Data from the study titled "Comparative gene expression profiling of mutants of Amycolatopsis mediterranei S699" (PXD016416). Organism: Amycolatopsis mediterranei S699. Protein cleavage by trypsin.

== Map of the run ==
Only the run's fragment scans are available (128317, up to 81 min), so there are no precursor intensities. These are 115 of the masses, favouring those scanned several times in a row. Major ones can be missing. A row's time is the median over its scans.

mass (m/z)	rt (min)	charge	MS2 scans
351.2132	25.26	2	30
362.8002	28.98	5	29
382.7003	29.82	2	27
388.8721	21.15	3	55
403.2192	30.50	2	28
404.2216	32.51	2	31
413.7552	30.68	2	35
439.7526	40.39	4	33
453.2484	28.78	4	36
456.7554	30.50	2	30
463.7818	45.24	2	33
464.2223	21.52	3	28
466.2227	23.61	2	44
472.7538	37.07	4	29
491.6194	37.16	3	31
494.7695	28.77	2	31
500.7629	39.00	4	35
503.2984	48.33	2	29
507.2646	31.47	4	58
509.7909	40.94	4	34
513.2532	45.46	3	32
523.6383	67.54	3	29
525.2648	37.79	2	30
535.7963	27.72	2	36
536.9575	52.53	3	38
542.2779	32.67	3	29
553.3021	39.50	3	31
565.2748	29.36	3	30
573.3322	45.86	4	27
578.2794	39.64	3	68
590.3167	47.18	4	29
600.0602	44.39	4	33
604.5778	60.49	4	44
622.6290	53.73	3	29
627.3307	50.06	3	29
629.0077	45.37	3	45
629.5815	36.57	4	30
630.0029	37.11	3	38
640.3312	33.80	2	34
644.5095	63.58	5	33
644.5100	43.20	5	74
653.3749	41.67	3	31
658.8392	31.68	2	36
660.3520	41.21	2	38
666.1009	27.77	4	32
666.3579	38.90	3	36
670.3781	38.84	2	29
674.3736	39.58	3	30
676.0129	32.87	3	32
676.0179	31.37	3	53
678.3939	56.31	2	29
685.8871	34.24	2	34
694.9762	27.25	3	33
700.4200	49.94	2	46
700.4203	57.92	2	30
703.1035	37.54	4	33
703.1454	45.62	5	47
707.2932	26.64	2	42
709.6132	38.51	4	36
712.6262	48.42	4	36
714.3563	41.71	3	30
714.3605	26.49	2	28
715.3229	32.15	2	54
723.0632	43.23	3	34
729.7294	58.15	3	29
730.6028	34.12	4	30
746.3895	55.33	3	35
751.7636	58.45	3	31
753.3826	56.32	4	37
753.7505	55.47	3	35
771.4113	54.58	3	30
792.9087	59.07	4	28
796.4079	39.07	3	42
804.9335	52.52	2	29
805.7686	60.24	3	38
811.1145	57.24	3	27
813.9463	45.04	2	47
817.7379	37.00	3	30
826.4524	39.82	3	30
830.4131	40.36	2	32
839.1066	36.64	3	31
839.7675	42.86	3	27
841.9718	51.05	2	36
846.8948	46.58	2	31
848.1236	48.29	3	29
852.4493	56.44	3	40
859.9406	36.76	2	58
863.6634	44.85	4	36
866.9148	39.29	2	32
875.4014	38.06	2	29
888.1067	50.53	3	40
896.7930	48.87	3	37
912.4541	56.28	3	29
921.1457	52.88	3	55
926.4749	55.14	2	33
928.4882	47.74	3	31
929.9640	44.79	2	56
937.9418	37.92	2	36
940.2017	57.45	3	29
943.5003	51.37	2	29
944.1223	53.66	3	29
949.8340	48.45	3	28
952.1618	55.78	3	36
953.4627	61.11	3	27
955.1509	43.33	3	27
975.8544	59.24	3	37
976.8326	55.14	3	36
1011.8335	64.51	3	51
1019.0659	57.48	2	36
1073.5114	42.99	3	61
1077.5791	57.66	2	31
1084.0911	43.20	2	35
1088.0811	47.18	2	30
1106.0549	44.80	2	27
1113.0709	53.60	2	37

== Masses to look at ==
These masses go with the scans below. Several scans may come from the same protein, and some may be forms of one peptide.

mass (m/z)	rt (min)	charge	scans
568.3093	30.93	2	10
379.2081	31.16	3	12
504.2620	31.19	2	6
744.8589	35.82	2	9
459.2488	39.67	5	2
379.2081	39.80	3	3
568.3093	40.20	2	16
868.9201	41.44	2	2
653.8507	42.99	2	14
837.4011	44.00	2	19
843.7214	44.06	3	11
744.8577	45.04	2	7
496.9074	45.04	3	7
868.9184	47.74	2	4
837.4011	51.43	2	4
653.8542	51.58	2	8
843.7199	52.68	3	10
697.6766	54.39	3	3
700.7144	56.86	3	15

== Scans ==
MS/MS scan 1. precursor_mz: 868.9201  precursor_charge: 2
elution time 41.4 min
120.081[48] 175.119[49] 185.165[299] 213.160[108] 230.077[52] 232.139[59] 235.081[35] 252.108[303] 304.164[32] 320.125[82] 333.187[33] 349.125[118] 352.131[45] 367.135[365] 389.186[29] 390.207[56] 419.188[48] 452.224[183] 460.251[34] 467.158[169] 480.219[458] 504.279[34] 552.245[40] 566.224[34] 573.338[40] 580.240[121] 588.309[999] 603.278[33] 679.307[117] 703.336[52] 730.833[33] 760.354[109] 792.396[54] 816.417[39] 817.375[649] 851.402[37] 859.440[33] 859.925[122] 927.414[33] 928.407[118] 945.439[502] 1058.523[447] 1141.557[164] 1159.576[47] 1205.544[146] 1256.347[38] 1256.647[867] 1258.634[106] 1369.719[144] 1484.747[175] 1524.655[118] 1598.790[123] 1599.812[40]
Peak annotations: y1 +R 175.119, y2 +G 232.139, y3 +T 333.187, y4 +G 390.207, y6 +PT 588.309, y7 +D 703.336, y8 +G 760.354, y9 +G 817.375, y10 +Q 945.439, y11 +L 1058.523, y12 +M[+15.9949] 1205.544, y12++ 603.278, y15 +DGF 1524.655, b2 +VI 213.160, b6 679.307, b7 +L 792.396, y10-H2O 927.414, y10-NH3 928.407, y12-CH4SO 1141.557, a2 185.165, prec-H2O++ 859.925, internal-GGD 230.077, internal-DGF 320.125, internal-GFM[+15.9949] 352.131, internal-M[+15.9949]LQ 389.186, internal-DGFM[+15.9949] 467.158, imm. F 120.081
Best candidate: VIDGFM[+15.9949]LQGGDPTGTGR
Certainty: secure
Probable co-eluting peptide: HNDLPTLENEIGVER/2 at m/z 868.44, with b2 252.108, b3 367.135, y4 460.251, b4 480.219, y7 816.417, y11 1256.647, y12 1369.719, y13 1484.747, y14 1598.790

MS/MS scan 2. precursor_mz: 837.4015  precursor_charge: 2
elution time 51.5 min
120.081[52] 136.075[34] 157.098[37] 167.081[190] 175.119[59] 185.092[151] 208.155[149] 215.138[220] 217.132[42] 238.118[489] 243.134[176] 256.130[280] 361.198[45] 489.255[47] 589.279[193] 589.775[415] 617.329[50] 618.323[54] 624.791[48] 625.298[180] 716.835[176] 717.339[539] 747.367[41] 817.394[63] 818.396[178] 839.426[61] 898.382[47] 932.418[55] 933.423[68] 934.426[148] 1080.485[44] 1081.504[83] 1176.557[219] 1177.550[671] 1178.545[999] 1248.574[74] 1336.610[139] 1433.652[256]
Peak annotations: y1 +R 175.119, y2 +W 361.198, y4 +GA 489.255, y7 +AEQ 817.394, y8 +D 932.418, y10 +PF 1176.557, b2 +LE 243.134, a2 215.138, imm. F 120.081
Best candidate: LEPSAPFDAEQGAWR
Certainty: probable

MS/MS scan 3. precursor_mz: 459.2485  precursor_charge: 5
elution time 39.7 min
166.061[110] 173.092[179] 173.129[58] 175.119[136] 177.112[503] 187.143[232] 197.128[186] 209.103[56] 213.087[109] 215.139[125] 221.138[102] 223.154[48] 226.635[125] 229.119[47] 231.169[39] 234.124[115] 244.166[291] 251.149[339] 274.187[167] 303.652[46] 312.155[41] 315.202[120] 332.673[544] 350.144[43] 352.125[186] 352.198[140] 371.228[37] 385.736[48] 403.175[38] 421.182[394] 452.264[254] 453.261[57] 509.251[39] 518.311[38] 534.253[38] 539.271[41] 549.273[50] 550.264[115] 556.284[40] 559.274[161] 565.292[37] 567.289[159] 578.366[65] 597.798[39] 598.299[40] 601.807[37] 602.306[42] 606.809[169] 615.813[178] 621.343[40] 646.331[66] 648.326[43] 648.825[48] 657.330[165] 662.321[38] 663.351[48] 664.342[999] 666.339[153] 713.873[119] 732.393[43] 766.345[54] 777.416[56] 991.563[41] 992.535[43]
Peak annotations: y2 +PK 244.166, y3 +A 315.202, y4 +H 452.264, y4++ 226.635, y5 +D 567.289, y6 +P 664.342, y6++ 332.673, y7 +L 777.416, y9 +TL 991.563, b2 +AT 173.092, y5-H2O 549.273, y5-NH3 550.264, y6-H2O 646.331, internal-PDH 350.144, internal-TLH 352.198, internal-PDHA 421.182
Best candidate: ATLHTNQGDIHLTLLPDHAPK
Certainty: probable

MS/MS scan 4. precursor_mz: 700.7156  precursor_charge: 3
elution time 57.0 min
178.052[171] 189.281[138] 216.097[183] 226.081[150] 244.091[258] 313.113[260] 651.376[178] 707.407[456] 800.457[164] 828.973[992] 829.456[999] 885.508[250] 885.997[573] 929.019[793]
Peak annotations: y12++ 707.407, y13++ +W 800.457, y14++ +G 828.973, y15++ +L 885.508, y16++ +S 929.019, b2 +NE 244.091, b2-H2O 226.081, b3-H2O 313.113, a2 216.097
Best candidate: NESLGWLVSFVLRPEPTR
Certainty: probable

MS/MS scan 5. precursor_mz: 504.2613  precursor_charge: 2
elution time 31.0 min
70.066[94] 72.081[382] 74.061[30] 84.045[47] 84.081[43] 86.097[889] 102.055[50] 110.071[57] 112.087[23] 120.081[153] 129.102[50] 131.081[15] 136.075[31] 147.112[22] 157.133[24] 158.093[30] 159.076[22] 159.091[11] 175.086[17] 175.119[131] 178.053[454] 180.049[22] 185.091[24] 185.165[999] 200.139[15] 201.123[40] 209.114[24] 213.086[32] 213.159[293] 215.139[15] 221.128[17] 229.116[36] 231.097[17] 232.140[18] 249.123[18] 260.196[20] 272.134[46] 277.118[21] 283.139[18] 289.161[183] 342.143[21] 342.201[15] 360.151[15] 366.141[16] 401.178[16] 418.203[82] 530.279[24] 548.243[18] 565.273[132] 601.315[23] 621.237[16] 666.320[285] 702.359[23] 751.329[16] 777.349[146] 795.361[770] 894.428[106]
Peak annotations: y1 +R 175.119, y2 +N 289.161, y3 +E 418.203, y4 +F 565.273, y4++ 283.139, y5 +T 666.320, y6 +E 795.361, y7 +V 894.428, b2 +LV 213.159, b3 +E 342.201, y1-NH3 158.093, y2-NH3 272.134, y3-NH3 401.178, y4-NH3 548.243, y6-H2O 777.349, a2 185.165, internal-VE-CO 201.123, internal-ET-H2O 213.086, internal-TF-CO 221.128, internal-VE 229.116, internal-ET 231.097, internal-TF 249.123, internal-FE 277.118, imm. V 72.081, imm. T 74.061, imm. E-H2O 84.045, imm. L/I 86.097, imm. E 102.055, imm. R-NH3 112.087, imm. F 120.081
Best candidate: LVETFENR
Certainty: secure

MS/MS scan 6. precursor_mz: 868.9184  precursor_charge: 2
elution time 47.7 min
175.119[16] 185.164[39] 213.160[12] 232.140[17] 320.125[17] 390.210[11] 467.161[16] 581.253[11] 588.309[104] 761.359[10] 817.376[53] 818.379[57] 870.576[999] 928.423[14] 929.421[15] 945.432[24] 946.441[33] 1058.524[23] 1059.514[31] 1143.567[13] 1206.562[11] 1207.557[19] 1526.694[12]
The same precursor as scan 1, but 6 min later. Recurring here: that scan's b2, y1, y2, y4, y6, y9, y10 and y11.
Peak annotations: y1 +R 175.119, y2 +G 232.140, y4 +GT 390.210, y6 +PT 588.309, y9 +GGD 817.376, y10 +Q 945.432, y11 +L 1058.524, b2 +VI 213.160, y10-NH3 928.423, a2 185.164, internal-DGF 320.125, internal-DGFM[+15.9949] 467.161, y10-NH3 isotope 929.421
Best candidate: VIDGFM[+15.9949]LQGGDPTGTGR
Certainty: secure

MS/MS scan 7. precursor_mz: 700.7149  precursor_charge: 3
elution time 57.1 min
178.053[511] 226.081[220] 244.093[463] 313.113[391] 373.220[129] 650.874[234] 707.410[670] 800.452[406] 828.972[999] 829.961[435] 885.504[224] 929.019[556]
Same precursor as scan 4 and at about the same time. Recurring here: that scan's b2, y12++, y13++, y14++, y15++ and y16++.
Peak annotations: y3 +PTR 373.220, y11++ 650.874, y12++ +L 707.410, y13++ +W 800.452, y14++ +G 828.972, y15++ +L 885.504, y16++ +S 929.019, b2 +NE 244.093, b2-H2O 226.081, b3-H2O 313.113
Best candidate: NESLGWLVSFVLRPEPTR
Certainty: probable

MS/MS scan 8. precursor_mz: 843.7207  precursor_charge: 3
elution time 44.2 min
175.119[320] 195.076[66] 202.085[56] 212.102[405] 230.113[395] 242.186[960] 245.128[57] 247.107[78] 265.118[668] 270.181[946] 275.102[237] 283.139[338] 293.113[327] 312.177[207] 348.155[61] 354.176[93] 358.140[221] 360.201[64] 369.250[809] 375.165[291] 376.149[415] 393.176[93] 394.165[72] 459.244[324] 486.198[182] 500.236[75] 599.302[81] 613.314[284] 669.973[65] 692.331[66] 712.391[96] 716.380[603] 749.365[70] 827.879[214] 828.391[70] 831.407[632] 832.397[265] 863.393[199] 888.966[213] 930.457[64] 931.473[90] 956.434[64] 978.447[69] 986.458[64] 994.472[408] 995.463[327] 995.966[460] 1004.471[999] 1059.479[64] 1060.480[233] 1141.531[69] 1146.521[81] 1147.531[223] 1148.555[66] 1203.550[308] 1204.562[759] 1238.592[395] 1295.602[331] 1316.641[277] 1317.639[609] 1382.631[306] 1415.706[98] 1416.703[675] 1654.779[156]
Peak annotations: y1 +R 175.119, y2 +H 312.177, y3 +F 459.244, y6 +GSI 716.380, y7 +D 831.407, y8 +Y 994.472, y9 +F 1141.531, y10 +P 1238.592, y11 +G 1295.602, y12 +S 1382.631, y15 +GTN 1654.779, y15++ 827.879, y16++ +A 863.393, y19++ +PNA 1004.471, b2 +EY 293.113, b3 +T 394.165, y19-H2O++ 995.463, y19-NH3++ 995.966, y20-H2O++ 1059.479, b2-H2O 275.102, b3-H2O 376.149, a2 265.118, internal-PN 212.102, internal-TQ 230.113, internal-PF 245.128, internal-PNA 283.139, internal-PNAA 354.176, internal-YTQ-H2O 375.165, internal-YTQ 393.176
Best candidate: EYTQPNAAGTNSGPFYDGSIFHR
Certainty: secure

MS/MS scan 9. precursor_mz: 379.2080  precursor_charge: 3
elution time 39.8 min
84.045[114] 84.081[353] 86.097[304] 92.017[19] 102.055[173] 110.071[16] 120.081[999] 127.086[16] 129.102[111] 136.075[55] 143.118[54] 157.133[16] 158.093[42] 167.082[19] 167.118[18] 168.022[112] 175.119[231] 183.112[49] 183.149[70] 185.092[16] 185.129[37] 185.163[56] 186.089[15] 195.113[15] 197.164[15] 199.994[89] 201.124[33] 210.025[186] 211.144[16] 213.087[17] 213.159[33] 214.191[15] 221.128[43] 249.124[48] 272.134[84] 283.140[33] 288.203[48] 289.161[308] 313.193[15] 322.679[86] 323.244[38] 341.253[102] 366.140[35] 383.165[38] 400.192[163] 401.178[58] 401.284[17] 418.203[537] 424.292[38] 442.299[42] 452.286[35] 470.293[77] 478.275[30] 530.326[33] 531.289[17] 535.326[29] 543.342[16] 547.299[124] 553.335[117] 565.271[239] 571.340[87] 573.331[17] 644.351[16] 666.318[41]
Relative to scan 5, this peptide measures about 128.09 Da heavier. Recurring here: scan 5's y1, y2, y3, y4, y4++ and y5. Moved by the same mass: that scan's b2 to 341.253 (b3 here), b3 to 470.293 (b4 here).
Peak annotations: y1 +R 175.119, y2 +N 289.161, y3 +E 418.203, y4 +F 565.271, y4++ 283.140, y5 +T 666.318, b3 +KLV 341.253, b4 +E 470.293, b5 +T 571.340, y1-NH3 158.093, y2-NH3 272.134, y3-H2O 400.192, y3-NH3 401.178, b3-H2O 323.244, b4-H2O 452.286, b5-H2O 553.335, a2 214.191, a4 442.299, internal-LV-CO 185.163, internal-LV 213.159, internal-TF-CO 221.128, internal-TF 249.124, imm. E-H2O 84.045, imm. K-NH3 84.081, imm. L/I 86.097, imm. E 102.055, imm. F 120.081
Best candidate: KLVETFENR
Certainty: secure

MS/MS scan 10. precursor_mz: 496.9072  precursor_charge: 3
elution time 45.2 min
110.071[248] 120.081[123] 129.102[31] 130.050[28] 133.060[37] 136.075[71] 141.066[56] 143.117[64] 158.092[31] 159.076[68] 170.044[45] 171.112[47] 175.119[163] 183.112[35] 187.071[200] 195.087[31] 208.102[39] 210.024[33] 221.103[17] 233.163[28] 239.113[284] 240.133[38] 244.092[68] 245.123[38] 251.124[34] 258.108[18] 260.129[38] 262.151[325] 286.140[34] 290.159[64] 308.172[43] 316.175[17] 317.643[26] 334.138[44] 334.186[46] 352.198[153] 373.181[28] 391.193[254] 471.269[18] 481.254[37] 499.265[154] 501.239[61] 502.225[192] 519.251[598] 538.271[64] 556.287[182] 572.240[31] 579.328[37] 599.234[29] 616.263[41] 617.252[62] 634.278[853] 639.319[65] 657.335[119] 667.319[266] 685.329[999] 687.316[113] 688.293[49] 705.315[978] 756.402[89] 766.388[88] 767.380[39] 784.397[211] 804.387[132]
Peak annotations: y1 +R 175.119, y2 +S 262.151, y3 +E 391.193, y4 +Q 519.251, y4++ 260.129, y5 +D 634.278, y5++ 317.643, y6 +A 705.315, y7 +V 804.387, b2 +HT 239.113, b3 +I 352.198, b4 +F 499.265, b5 +G 556.287, b6 +E 685.329, b7 +V 784.397, y1-NH3 158.092, y2-NH3 245.123, y3-H2O 373.181, y4-H2O 501.239, y4-NH3 502.225, y4-H2O++ 251.124, y5-H2O 616.263, y5-NH3 617.252, y6-NH3 688.293, b2-H2O 221.103, b3-H2O 334.186, b4-H2O 481.254, b5-H2O 538.271, b6-H2O 667.319, b7-H2O 766.388, a4 471.269, a6 657.335, a7 756.402, internal-VA-CO 143.117, internal-GE-CO 159.076, internal-VA 171.112, internal-GE 187.071, internal-DQ 244.092, internal-QE 258.108, internal-GEV 286.140, internal-FGE 334.138, imm. H 110.071, imm. F 120.081
Best candidate: HTIFGEVADQESR
Certainty: secure

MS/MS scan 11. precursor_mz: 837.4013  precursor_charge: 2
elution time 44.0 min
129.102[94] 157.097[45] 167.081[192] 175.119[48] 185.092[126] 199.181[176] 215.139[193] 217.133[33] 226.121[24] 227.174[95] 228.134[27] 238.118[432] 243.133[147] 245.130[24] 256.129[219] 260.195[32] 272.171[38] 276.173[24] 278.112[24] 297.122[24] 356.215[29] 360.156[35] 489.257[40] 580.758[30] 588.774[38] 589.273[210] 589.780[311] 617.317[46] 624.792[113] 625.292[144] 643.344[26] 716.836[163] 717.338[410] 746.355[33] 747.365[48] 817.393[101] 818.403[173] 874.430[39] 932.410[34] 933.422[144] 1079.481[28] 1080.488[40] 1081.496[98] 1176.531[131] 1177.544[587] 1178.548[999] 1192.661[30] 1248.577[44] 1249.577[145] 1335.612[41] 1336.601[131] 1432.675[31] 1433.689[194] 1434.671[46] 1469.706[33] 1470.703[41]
The same precursor as scan 2, but 7 min earlier. Recurring here: that scan's b2, y1, y4, y7, y8 and y10.
Peak annotations: y1 +R 175.119, y4 +GAW 489.257, y5 +Q 617.317, y6 +E 746.355, y7 +A 817.393, y8 +D 932.410, y9 +F 1079.481, y10 +P 1176.531, y10++ 588.774, b2 +LE 243.133, a2 215.139
Best candidate: LEPSAPFDAEQGAWR
Certainty: probable

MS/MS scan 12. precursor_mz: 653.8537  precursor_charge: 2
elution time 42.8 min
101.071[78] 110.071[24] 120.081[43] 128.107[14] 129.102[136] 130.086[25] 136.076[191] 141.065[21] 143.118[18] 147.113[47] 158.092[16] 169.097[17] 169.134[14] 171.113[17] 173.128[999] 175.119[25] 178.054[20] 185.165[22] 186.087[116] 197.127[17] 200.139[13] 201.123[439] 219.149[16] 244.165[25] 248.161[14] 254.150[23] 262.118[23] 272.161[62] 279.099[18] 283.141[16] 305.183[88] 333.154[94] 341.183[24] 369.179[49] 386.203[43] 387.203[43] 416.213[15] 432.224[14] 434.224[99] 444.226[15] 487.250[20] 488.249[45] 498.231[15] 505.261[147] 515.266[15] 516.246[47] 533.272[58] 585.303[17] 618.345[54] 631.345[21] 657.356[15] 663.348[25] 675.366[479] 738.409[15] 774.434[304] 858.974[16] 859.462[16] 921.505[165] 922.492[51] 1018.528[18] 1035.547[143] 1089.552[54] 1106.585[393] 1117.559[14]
Peak annotations: y1 +K 147.113, y2 +T 248.161, y3 +G 305.183, y4 +E 434.224, y5 +A 505.261, y6 +L 618.345, y7 +G 675.366, y8 +V 774.434, y9 +F 921.505, y10 +N 1035.547, y11 +A 1106.585, b2 +TV 201.123, b3 +A 272.161, b4 +N 386.203, b5 +F 533.272, y1-H2O 129.102, y1-NH3 130.086, y4-H2O 416.213, y5-H2O 487.250, y7-H2O 657.356, y10-NH3 1018.528, y11-NH3 1089.552, b3-H2O 254.150, b4-NH3 369.179, b5-H2O 515.266, b5-NH3 516.246, a2 173.128, a3 244.165, internal-VA-CO 143.118, internal-AN-CO 158.092, internal-VA 171.113, internal-AN 186.087, internal-NF 262.118, internal-ANF 333.154, internal-VANF 432.224, imm. F 120.081
Best candidate: TVANFVGLAEGTK
Certainty: secure

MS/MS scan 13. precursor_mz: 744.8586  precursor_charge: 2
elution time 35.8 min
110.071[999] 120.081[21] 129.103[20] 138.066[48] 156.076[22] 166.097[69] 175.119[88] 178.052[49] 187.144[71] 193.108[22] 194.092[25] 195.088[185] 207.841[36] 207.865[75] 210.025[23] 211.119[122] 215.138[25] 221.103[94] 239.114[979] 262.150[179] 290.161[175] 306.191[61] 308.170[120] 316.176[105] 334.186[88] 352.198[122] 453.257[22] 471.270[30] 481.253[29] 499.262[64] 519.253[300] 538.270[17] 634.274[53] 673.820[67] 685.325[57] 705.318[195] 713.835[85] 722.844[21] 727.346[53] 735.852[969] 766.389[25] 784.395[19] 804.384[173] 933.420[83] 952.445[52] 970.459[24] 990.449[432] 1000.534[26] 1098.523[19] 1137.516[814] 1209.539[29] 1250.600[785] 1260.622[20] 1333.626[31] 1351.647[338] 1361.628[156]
The same neutral mass as scan 10, in a different charge state, but 9 min earlier. Shared peaks include scan 10's b6, b7, y1, y2, y4, y5, y6 and y7.
Peak annotations: y1 +R 175.119, y2 +S 262.150, y4 +QE 519.253, y5 +D 634.274, y6 +A 705.318, y7 +V 804.384, y8 +E 933.420, y9 +G 990.449, y10 +F 1137.516, y11 +I 1250.600, y12 +T 1351.647, b2 +HT 239.114, b3 +I 352.198, b4 +F 499.262, b6 +GE 685.325, b7 +V 784.395, b9 +AD 970.459, b10 +Q 1098.523, y12-H2O 1333.626, b2-H2O 221.103, b3-H2O 334.186, b4-H2O 481.253, b5-H2O 538.270, b7-H2O 766.389, b9-H2O 952.445, b11-H2O 1209.539, a2 211.119, a4 471.270, prec-H2O++ 735.852, internal-TI-CO 187.144, internal-TI 215.138, imm. H 110.071, imm. F 120.081
Best candidate: HTIFGEVADQESR
Certainty: secure

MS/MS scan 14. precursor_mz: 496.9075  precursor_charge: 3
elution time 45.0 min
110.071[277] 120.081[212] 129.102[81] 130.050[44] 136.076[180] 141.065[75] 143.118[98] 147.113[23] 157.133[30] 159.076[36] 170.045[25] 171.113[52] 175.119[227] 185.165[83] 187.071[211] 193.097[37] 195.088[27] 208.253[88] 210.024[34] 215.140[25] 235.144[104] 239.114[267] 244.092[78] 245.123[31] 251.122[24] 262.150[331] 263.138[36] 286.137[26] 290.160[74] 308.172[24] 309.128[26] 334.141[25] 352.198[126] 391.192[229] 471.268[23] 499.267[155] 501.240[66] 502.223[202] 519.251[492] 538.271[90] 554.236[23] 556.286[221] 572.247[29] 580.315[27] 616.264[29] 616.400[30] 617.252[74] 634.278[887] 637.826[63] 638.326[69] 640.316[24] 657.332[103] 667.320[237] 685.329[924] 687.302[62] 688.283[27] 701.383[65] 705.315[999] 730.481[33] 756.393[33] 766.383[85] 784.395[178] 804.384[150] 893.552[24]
Same precursor as scan 10 and at about the same time. Recurring here: scan 10's b7, y1, y2, y3, y4, y5, y6 and y7.
Peak annotations: y1 +R 175.119, y2 +S 262.150, y3 +E 391.192, y4 +Q 519.251, y5 +D 634.278, y6 +A 705.315, y7 +V 804.384, b2 +HT 239.114, b3 +I 352.198, b4 +F 499.267, b5 +G 556.286, b6 +E 685.329, b7 +V 784.395, y2-NH3 245.123, y4-H2O 501.240, y4-NH3 502.223, y4-H2O++ 251.122, y5-H2O 616.264, y5-NH3 617.252, y5-NH3++ 309.128, y6-H2O 687.302, y6-NH3 688.283, b5-H2O 538.271, b6-H2O 667.320, b7-H2O 766.383, a4 471.268, a6 657.332, internal-VA-CO 143.118, internal-GE-CO 159.076, internal-VA 171.113, internal-GE 187.071, internal-TI 215.140, internal-DQ 244.092, internal-GEV 286.137, internal-FGE 334.141, imm. H 110.071, imm. F 120.081
Best candidate: HTIFGEVADQESR
Certainty: secure

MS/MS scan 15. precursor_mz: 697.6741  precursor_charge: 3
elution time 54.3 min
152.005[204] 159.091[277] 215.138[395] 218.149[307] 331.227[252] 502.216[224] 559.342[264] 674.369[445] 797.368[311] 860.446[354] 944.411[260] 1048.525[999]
Peak annotations: y2 +AK 218.149, y5 +EVL 559.342, y6 +D 674.369, y7 +W 860.446, y9 +ST 1048.525, b9 944.411, b8-H2O 797.368, a2 215.138, imm. W 159.091
Best candidate: ELGDTDLAEVSTWDEVLAK
Certainty: probable

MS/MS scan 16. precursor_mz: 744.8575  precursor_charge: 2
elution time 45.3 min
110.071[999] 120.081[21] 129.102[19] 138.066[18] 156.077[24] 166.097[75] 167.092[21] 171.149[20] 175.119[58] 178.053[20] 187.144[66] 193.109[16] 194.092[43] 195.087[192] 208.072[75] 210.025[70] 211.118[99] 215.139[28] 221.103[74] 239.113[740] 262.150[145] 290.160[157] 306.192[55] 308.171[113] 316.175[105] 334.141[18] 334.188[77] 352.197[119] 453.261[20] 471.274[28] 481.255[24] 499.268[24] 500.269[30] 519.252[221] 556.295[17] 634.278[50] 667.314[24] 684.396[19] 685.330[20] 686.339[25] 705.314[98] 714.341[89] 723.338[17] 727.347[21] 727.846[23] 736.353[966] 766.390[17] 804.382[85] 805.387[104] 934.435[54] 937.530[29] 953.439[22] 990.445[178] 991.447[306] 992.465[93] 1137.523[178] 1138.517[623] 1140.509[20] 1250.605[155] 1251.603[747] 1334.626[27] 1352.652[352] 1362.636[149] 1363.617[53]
Same neutral mass as scan 14, at another charge and at about the same time. Recurring here: that scan's b5, b6, y1, y2, y4, y5, y6 and y7.
Peak annotations: y1 +R 175.119, y2 +S 262.150, y4 +QE 519.252, y5 +D 634.278, y6 +A 705.314, y7 +V 804.382, y9 +GE 990.445, y10 +F 1137.523, y11 +I 1250.605, b2 +HT 239.113, b3 +I 352.197, b4 +F 499.268, b5 +G 556.295, b6 +E 685.330, y12-NH3 1334.626, b2-H2O 221.103, b3-H2O 334.188, b4-H2O 481.255, b6-H2O 667.314, b7-H2O 766.390, a2 211.118, a4 471.274, prec-NH3++ 736.353, internal-TI-CO 187.144, internal-TI 215.139, internal-FGE 334.141, imm. H 110.071, imm. F 120.081
Best candidate: HTIFGEVADQESR
Certainty: secure

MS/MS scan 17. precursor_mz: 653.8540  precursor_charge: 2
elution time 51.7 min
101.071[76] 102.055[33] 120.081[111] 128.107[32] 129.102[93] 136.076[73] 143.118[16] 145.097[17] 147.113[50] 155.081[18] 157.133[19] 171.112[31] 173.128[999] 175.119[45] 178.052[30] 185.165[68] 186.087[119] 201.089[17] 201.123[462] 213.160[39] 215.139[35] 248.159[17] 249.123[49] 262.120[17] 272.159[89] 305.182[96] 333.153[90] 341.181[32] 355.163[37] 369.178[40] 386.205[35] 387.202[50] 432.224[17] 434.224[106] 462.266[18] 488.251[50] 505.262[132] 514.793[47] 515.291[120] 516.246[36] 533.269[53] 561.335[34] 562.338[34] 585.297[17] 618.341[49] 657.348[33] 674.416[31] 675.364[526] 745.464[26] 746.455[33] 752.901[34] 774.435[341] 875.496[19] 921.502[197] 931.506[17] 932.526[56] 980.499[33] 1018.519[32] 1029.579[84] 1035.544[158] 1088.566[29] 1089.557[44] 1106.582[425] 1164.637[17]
Same precursor as scan 12, but 9 min later. Shared peaks include that scan's y4, y5, y6, y7, y8, y9, y10 and y11.
Peak annotations: y1 +K 147.113, y2 +T 248.159, y3 +G 305.182, y4 +E 434.224, y5 +A 505.262, y6 +L 618.341, y7 +G 675.364, y8 +V 774.435, y9 +F 921.502, y10 +N 1035.544, y11 +A 1106.582, b2 +TV 201.123, b3 +A 272.159, b4 +N 386.205, b5 +F 533.269, y1-H2O 129.102, y7-H2O 657.348, y10-NH3 1018.519, y11-H2O 1088.566, y11-NH3 1089.557, b4-NH3 369.178, b5-NH3 516.246, a2 173.128, internal-VA-CO 143.118, internal-VA 171.112, internal-AN 186.087, internal-AE 201.089, internal-NF 262.120, internal-ANF 333.153, internal-VANF 432.224, imm. E 102.055, imm. F 120.081
Best candidate: TVANFVGLAEGTK
Certainty: secure

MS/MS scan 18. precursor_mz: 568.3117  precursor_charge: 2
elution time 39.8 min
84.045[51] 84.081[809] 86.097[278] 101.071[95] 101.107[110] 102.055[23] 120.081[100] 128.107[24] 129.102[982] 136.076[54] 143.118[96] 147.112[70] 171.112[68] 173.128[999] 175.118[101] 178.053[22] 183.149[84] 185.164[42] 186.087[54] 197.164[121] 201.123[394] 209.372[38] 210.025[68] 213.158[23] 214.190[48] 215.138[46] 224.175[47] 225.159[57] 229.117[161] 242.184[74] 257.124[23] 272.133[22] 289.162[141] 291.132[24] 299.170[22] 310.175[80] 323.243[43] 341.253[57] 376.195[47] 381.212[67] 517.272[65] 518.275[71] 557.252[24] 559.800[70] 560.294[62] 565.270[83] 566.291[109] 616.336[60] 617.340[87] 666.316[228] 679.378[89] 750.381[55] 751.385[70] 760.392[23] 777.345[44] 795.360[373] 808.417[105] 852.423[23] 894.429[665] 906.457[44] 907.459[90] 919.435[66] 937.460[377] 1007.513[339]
The same neutral mass as scan 9, at another charge and at about the same time. The peaks in common include that scan's b3, y1, y2, y4 and y5.
Peak annotations: y1 +R 175.118, y2 +N 289.162, y4 +FE 565.270, y5 +T 666.316, y6 +E 795.360, y7 +V 894.429, y8 +L 1007.513, b2 +KL 242.184, b3 +V 341.253, y2-NH3 272.133, y6-H2O 777.345, b2-H2O 224.175, b2-NH3 225.159, b3-H2O 323.243, a1 101.107, a2 214.190, imm. E-H2O 84.045, imm. K-NH3 84.081, imm. L/I 86.097, imm. E 102.055, imm. F 120.081
Best candidate: KLVETFENR
Certainty: secure

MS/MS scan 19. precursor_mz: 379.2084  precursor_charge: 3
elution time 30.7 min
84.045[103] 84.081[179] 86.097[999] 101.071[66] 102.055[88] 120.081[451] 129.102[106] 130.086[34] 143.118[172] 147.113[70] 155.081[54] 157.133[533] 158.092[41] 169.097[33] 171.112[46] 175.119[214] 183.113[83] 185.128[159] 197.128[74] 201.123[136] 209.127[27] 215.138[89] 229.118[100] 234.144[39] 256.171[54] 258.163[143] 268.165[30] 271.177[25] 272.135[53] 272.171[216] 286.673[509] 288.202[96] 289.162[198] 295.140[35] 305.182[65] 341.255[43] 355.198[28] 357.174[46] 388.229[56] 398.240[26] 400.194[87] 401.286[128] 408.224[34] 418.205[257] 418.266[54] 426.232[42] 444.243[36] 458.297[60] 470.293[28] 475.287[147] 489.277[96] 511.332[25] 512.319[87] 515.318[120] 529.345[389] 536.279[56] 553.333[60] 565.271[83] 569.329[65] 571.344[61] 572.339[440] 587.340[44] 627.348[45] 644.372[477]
Same precursor as scan 9, but 9 min earlier. The peaks in common include scan 9's b3, b4, b5, y1, y2, y3 and y4.
Peak annotations: y1 +R 175.119, y2 +N 289.162, y3 +E 418.205, y4 +F 565.271, b3 +KLV 341.255, b4 +E 470.293, b5 +T 571.344, y1-NH3 158.092, y2-NH3 272.135, y3-H2O 400.194, b5-H2O 553.333, imm. E-H2O 84.045, imm. K-NH3 84.081, imm. L/I 86.097, imm. E 102.055, imm. F 120.081
Best candidate: KLVETFENR
Certainty: secure
Probable co-eluting peptide: ALPGISAK/2 at m/z 378.73, with y1 147.113, b2 185.128, y3 305.182, y4 418.266, y5 475.287, y6 572.339

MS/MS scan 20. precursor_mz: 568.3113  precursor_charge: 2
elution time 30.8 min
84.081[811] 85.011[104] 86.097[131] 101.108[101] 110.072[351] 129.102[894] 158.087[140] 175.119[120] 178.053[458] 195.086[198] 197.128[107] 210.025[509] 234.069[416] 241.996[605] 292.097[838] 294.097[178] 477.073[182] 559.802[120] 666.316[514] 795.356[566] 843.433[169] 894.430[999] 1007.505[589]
Same precursor as scan 18, but 9 min earlier. The peaks in common include scan 18's y1, y5, y6, y7 and y8.
Peak annotations: y1 +R 175.119, y5 666.316, y6 +E 795.356, y7 +V 894.430, y8 +L 1007.505, a1 101.108, prec-NH3++ 559.802, imm. K-NH3 84.081, imm. L/I 86.097
Best candidate: KLVETFENR
Certainty: secure

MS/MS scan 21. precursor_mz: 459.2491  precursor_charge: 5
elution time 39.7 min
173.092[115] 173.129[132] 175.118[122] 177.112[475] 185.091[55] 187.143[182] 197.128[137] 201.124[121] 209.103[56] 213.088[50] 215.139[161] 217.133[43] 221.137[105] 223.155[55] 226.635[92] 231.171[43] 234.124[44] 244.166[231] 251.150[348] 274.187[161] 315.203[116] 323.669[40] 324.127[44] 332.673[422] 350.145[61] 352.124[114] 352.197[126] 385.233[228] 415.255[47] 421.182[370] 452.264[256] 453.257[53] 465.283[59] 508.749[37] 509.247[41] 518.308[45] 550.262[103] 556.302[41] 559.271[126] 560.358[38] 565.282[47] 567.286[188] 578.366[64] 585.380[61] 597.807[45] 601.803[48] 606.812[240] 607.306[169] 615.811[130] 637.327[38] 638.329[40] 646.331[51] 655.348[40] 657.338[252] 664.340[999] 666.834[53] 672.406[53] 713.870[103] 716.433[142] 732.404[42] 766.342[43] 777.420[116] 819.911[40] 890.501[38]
The same precursor as scan 3 and at about the same time. The peaks in common include that scan's y2, y3, y4, y4++, y5, y6, y6++ and y7.
Peak annotations: y2 +PK 244.166, y3 +A 315.203, y4 +H 452.264, y4++ 226.635, y5 +D 567.286, y6 +P 664.340, y6++ 332.673, y7 +L 777.420, y8 +L 890.501, b2 +AT 173.092, b6 638.329, y5-NH3 550.262, y6-H2O 646.331, y6-H2O++ 323.669, internal-DHA 324.127, internal-PDH 350.145, internal-TLH 352.197, internal-PDHA 421.182, internal-IHLT 465.283
Best candidate: ATLHTNQGDIHLTLLPDHAPK
Certainty: probable

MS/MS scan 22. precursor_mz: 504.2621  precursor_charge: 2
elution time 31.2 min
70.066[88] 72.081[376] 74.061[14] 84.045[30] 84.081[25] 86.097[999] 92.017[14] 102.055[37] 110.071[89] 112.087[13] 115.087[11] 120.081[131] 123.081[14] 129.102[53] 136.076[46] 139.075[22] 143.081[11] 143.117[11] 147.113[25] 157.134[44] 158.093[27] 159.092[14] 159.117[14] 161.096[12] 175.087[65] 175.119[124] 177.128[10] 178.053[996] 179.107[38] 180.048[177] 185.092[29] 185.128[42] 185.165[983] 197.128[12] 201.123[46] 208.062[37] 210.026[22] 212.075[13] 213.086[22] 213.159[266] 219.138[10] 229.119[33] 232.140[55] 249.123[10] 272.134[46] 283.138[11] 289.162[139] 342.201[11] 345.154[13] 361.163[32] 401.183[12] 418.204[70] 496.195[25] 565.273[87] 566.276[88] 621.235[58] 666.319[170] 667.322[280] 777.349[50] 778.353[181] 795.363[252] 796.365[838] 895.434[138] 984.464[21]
The same precursor as scan 5 and at about the same time. The peaks in common include scan 5's b3, y1, y2, y3, y4, y4++, y5 and y6.
Peak annotations: y1 +R 175.119, y2 +N 289.162, y3 +E 418.204, y4 +F 565.273, y4++ 283.138, y5 +T 666.319, y6 +E 795.363, b2 +LV 213.159, b3 +E 342.201, y1-NH3 158.093, y2-NH3 272.134, y6-H2O 777.349, a2 185.165, internal-VE-CO 201.123, internal-VE 229.119, internal-TF 249.123, imm. V 72.081, imm. T 74.061, imm. E-H2O 84.045, imm. L/I 86.097, imm. E 102.055, imm. R-NH3 112.087, imm. F 120.081
Best candidate: LVETFENR
Certainty: secure

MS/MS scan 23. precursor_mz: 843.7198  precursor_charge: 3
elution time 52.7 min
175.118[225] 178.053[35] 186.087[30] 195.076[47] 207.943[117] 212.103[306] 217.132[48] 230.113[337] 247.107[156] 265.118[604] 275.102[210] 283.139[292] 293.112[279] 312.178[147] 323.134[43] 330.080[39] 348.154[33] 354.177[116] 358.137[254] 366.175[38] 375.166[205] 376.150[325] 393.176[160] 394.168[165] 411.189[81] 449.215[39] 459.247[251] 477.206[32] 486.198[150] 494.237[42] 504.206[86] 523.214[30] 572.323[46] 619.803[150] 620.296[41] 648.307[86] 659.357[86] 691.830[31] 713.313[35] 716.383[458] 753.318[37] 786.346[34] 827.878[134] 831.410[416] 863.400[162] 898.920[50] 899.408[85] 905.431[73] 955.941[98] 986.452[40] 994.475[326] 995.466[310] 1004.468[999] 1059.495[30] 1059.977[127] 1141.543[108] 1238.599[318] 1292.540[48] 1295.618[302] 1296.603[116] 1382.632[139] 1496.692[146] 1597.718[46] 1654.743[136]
The same precursor as scan 8, but 8 min later. Recurring here: that scan's y8, y9, y10, y11, y12, y15++, y16++ and y19++.
Peak annotations: y1 +R 175.118, y2 +H 312.178, y3 +F 459.247, y4 +I 572.323, y5 +S 659.357, y6 +G 716.383, y7 +D 831.410, y8 +Y 994.475, y9 +F 1141.543, y10 +P 1238.599, y10++ 619.803, y11 +G 1295.618, y11++ 648.307, y12 +S 1382.632, y12++ 691.830, y13 +N 1496.692, y14 +T 1597.718, y15 +G 1654.743, y15++ 827.878, y16++ +A 863.400, y17++ +A 898.920, y18++ +N 955.941, y19++ +P 1004.468, b2 +EY 293.112, y19-H2O++ 995.466, y20-H2O++ 1059.495, y20-NH3++ 1059.977, b2-H2O 275.102, b3-H2O 376.150, b4-H2O 504.206, b7-H2O 786.346, a2 265.118, internal-NA 186.087, internal-PN 212.103, internal-TQ 230.113, internal-PNA 283.139, internal-PNAA 354.177, internal-YTQ-H2O 375.166, internal-YTQ 393.176, internal-PFYD 523.214
Best candidate: EYTQPNAAGTNSGPFYDGSIFHR
Certainty: secure

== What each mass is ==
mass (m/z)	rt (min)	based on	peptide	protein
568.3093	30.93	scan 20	KLVETFENR	Primosomal protein (A0A9R0U695)
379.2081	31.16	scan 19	KLVETFENR	Primosomal protein (A0A9R0U695)
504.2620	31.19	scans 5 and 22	LVETFENR	Primosomal protein (A0A9R0U695)
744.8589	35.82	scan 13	HTIFGEVADQESR	Peptidyl-prolyl cis-trans isomerase (A0A9R0NQ25)
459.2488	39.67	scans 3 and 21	ATLHTNQGDIHLTLLPDHAPK	Peptidyl-prolyl cis-trans isomerase (A0A9R0NQ25)
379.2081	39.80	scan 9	KLVETFENR	Primosomal protein (A0A9R0U695)
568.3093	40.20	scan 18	KLVETFENR	Primosomal protein (A0A9R0U695)
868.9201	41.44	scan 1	VIDGFM[+15.9949]LQGGDPTGTGR	Peptidyl-prolyl cis-trans isomerase (A0A9R0NQ25)
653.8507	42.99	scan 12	TVANFVGLAEGTK	Peptidyl-prolyl cis-trans isomerase (A0A9R0NQ25)
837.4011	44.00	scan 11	LEPSAPFDAEQGAWR	Primosomal protein (A0A9R0U695)
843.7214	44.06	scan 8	EYTQPNAAGTNSGPFYDGSIFHR	Peptidyl-prolyl cis-trans isomerase (A0A9R0NQ25)
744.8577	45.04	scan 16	HTIFGEVADQESR	Peptidyl-prolyl cis-trans isomerase (A0A9R0NQ25)
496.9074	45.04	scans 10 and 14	HTIFGEVADQESR	Peptidyl-prolyl cis-trans isomerase (A0A9R0NQ25)
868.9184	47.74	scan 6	VIDGFM[+15.9949]LQGGDPTGTGR	Peptidyl-prolyl cis-trans isomerase (A0A9R0NQ25)
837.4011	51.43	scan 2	LEPSAPFDAEQGAWR	Primosomal protein (A0A9R0U695)
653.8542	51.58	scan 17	TVANFVGLAEGTK	Peptidyl-prolyl cis-trans isomerase (A0A9R0NQ25)
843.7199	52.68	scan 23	EYTQPNAAGTNSGPFYDGSIFHR	Peptidyl-prolyl cis-trans isomerase (A0A9R0NQ25)
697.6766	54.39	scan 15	ELGDTDLAEVSTWDEVLAK	Primosomal protein (A0A9R0U695)
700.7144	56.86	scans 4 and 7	NESLGWLVSFVLRPEPTR	Primosomal protein (A0A9R0U695)

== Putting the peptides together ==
- Scans 1, 3, 6, 8, 10, 12, 13, 14, 16, 17, 21 and 23: 5 peptides of Peptidyl-prolyl cis-trans isomerase (RAM_00175, A0A9R0NQ25). These scans cover residues 3-76 and 127-139 of its 171 residues.
- Scans 2, 4, 5, 7, 9, 11, 15, 18, 19, 20 and 22: 5 peptides of Primosomal protein (RAM_04410, A0A9R0U695). These scans cover residues 297-315 and 378-419 of its 423 residues.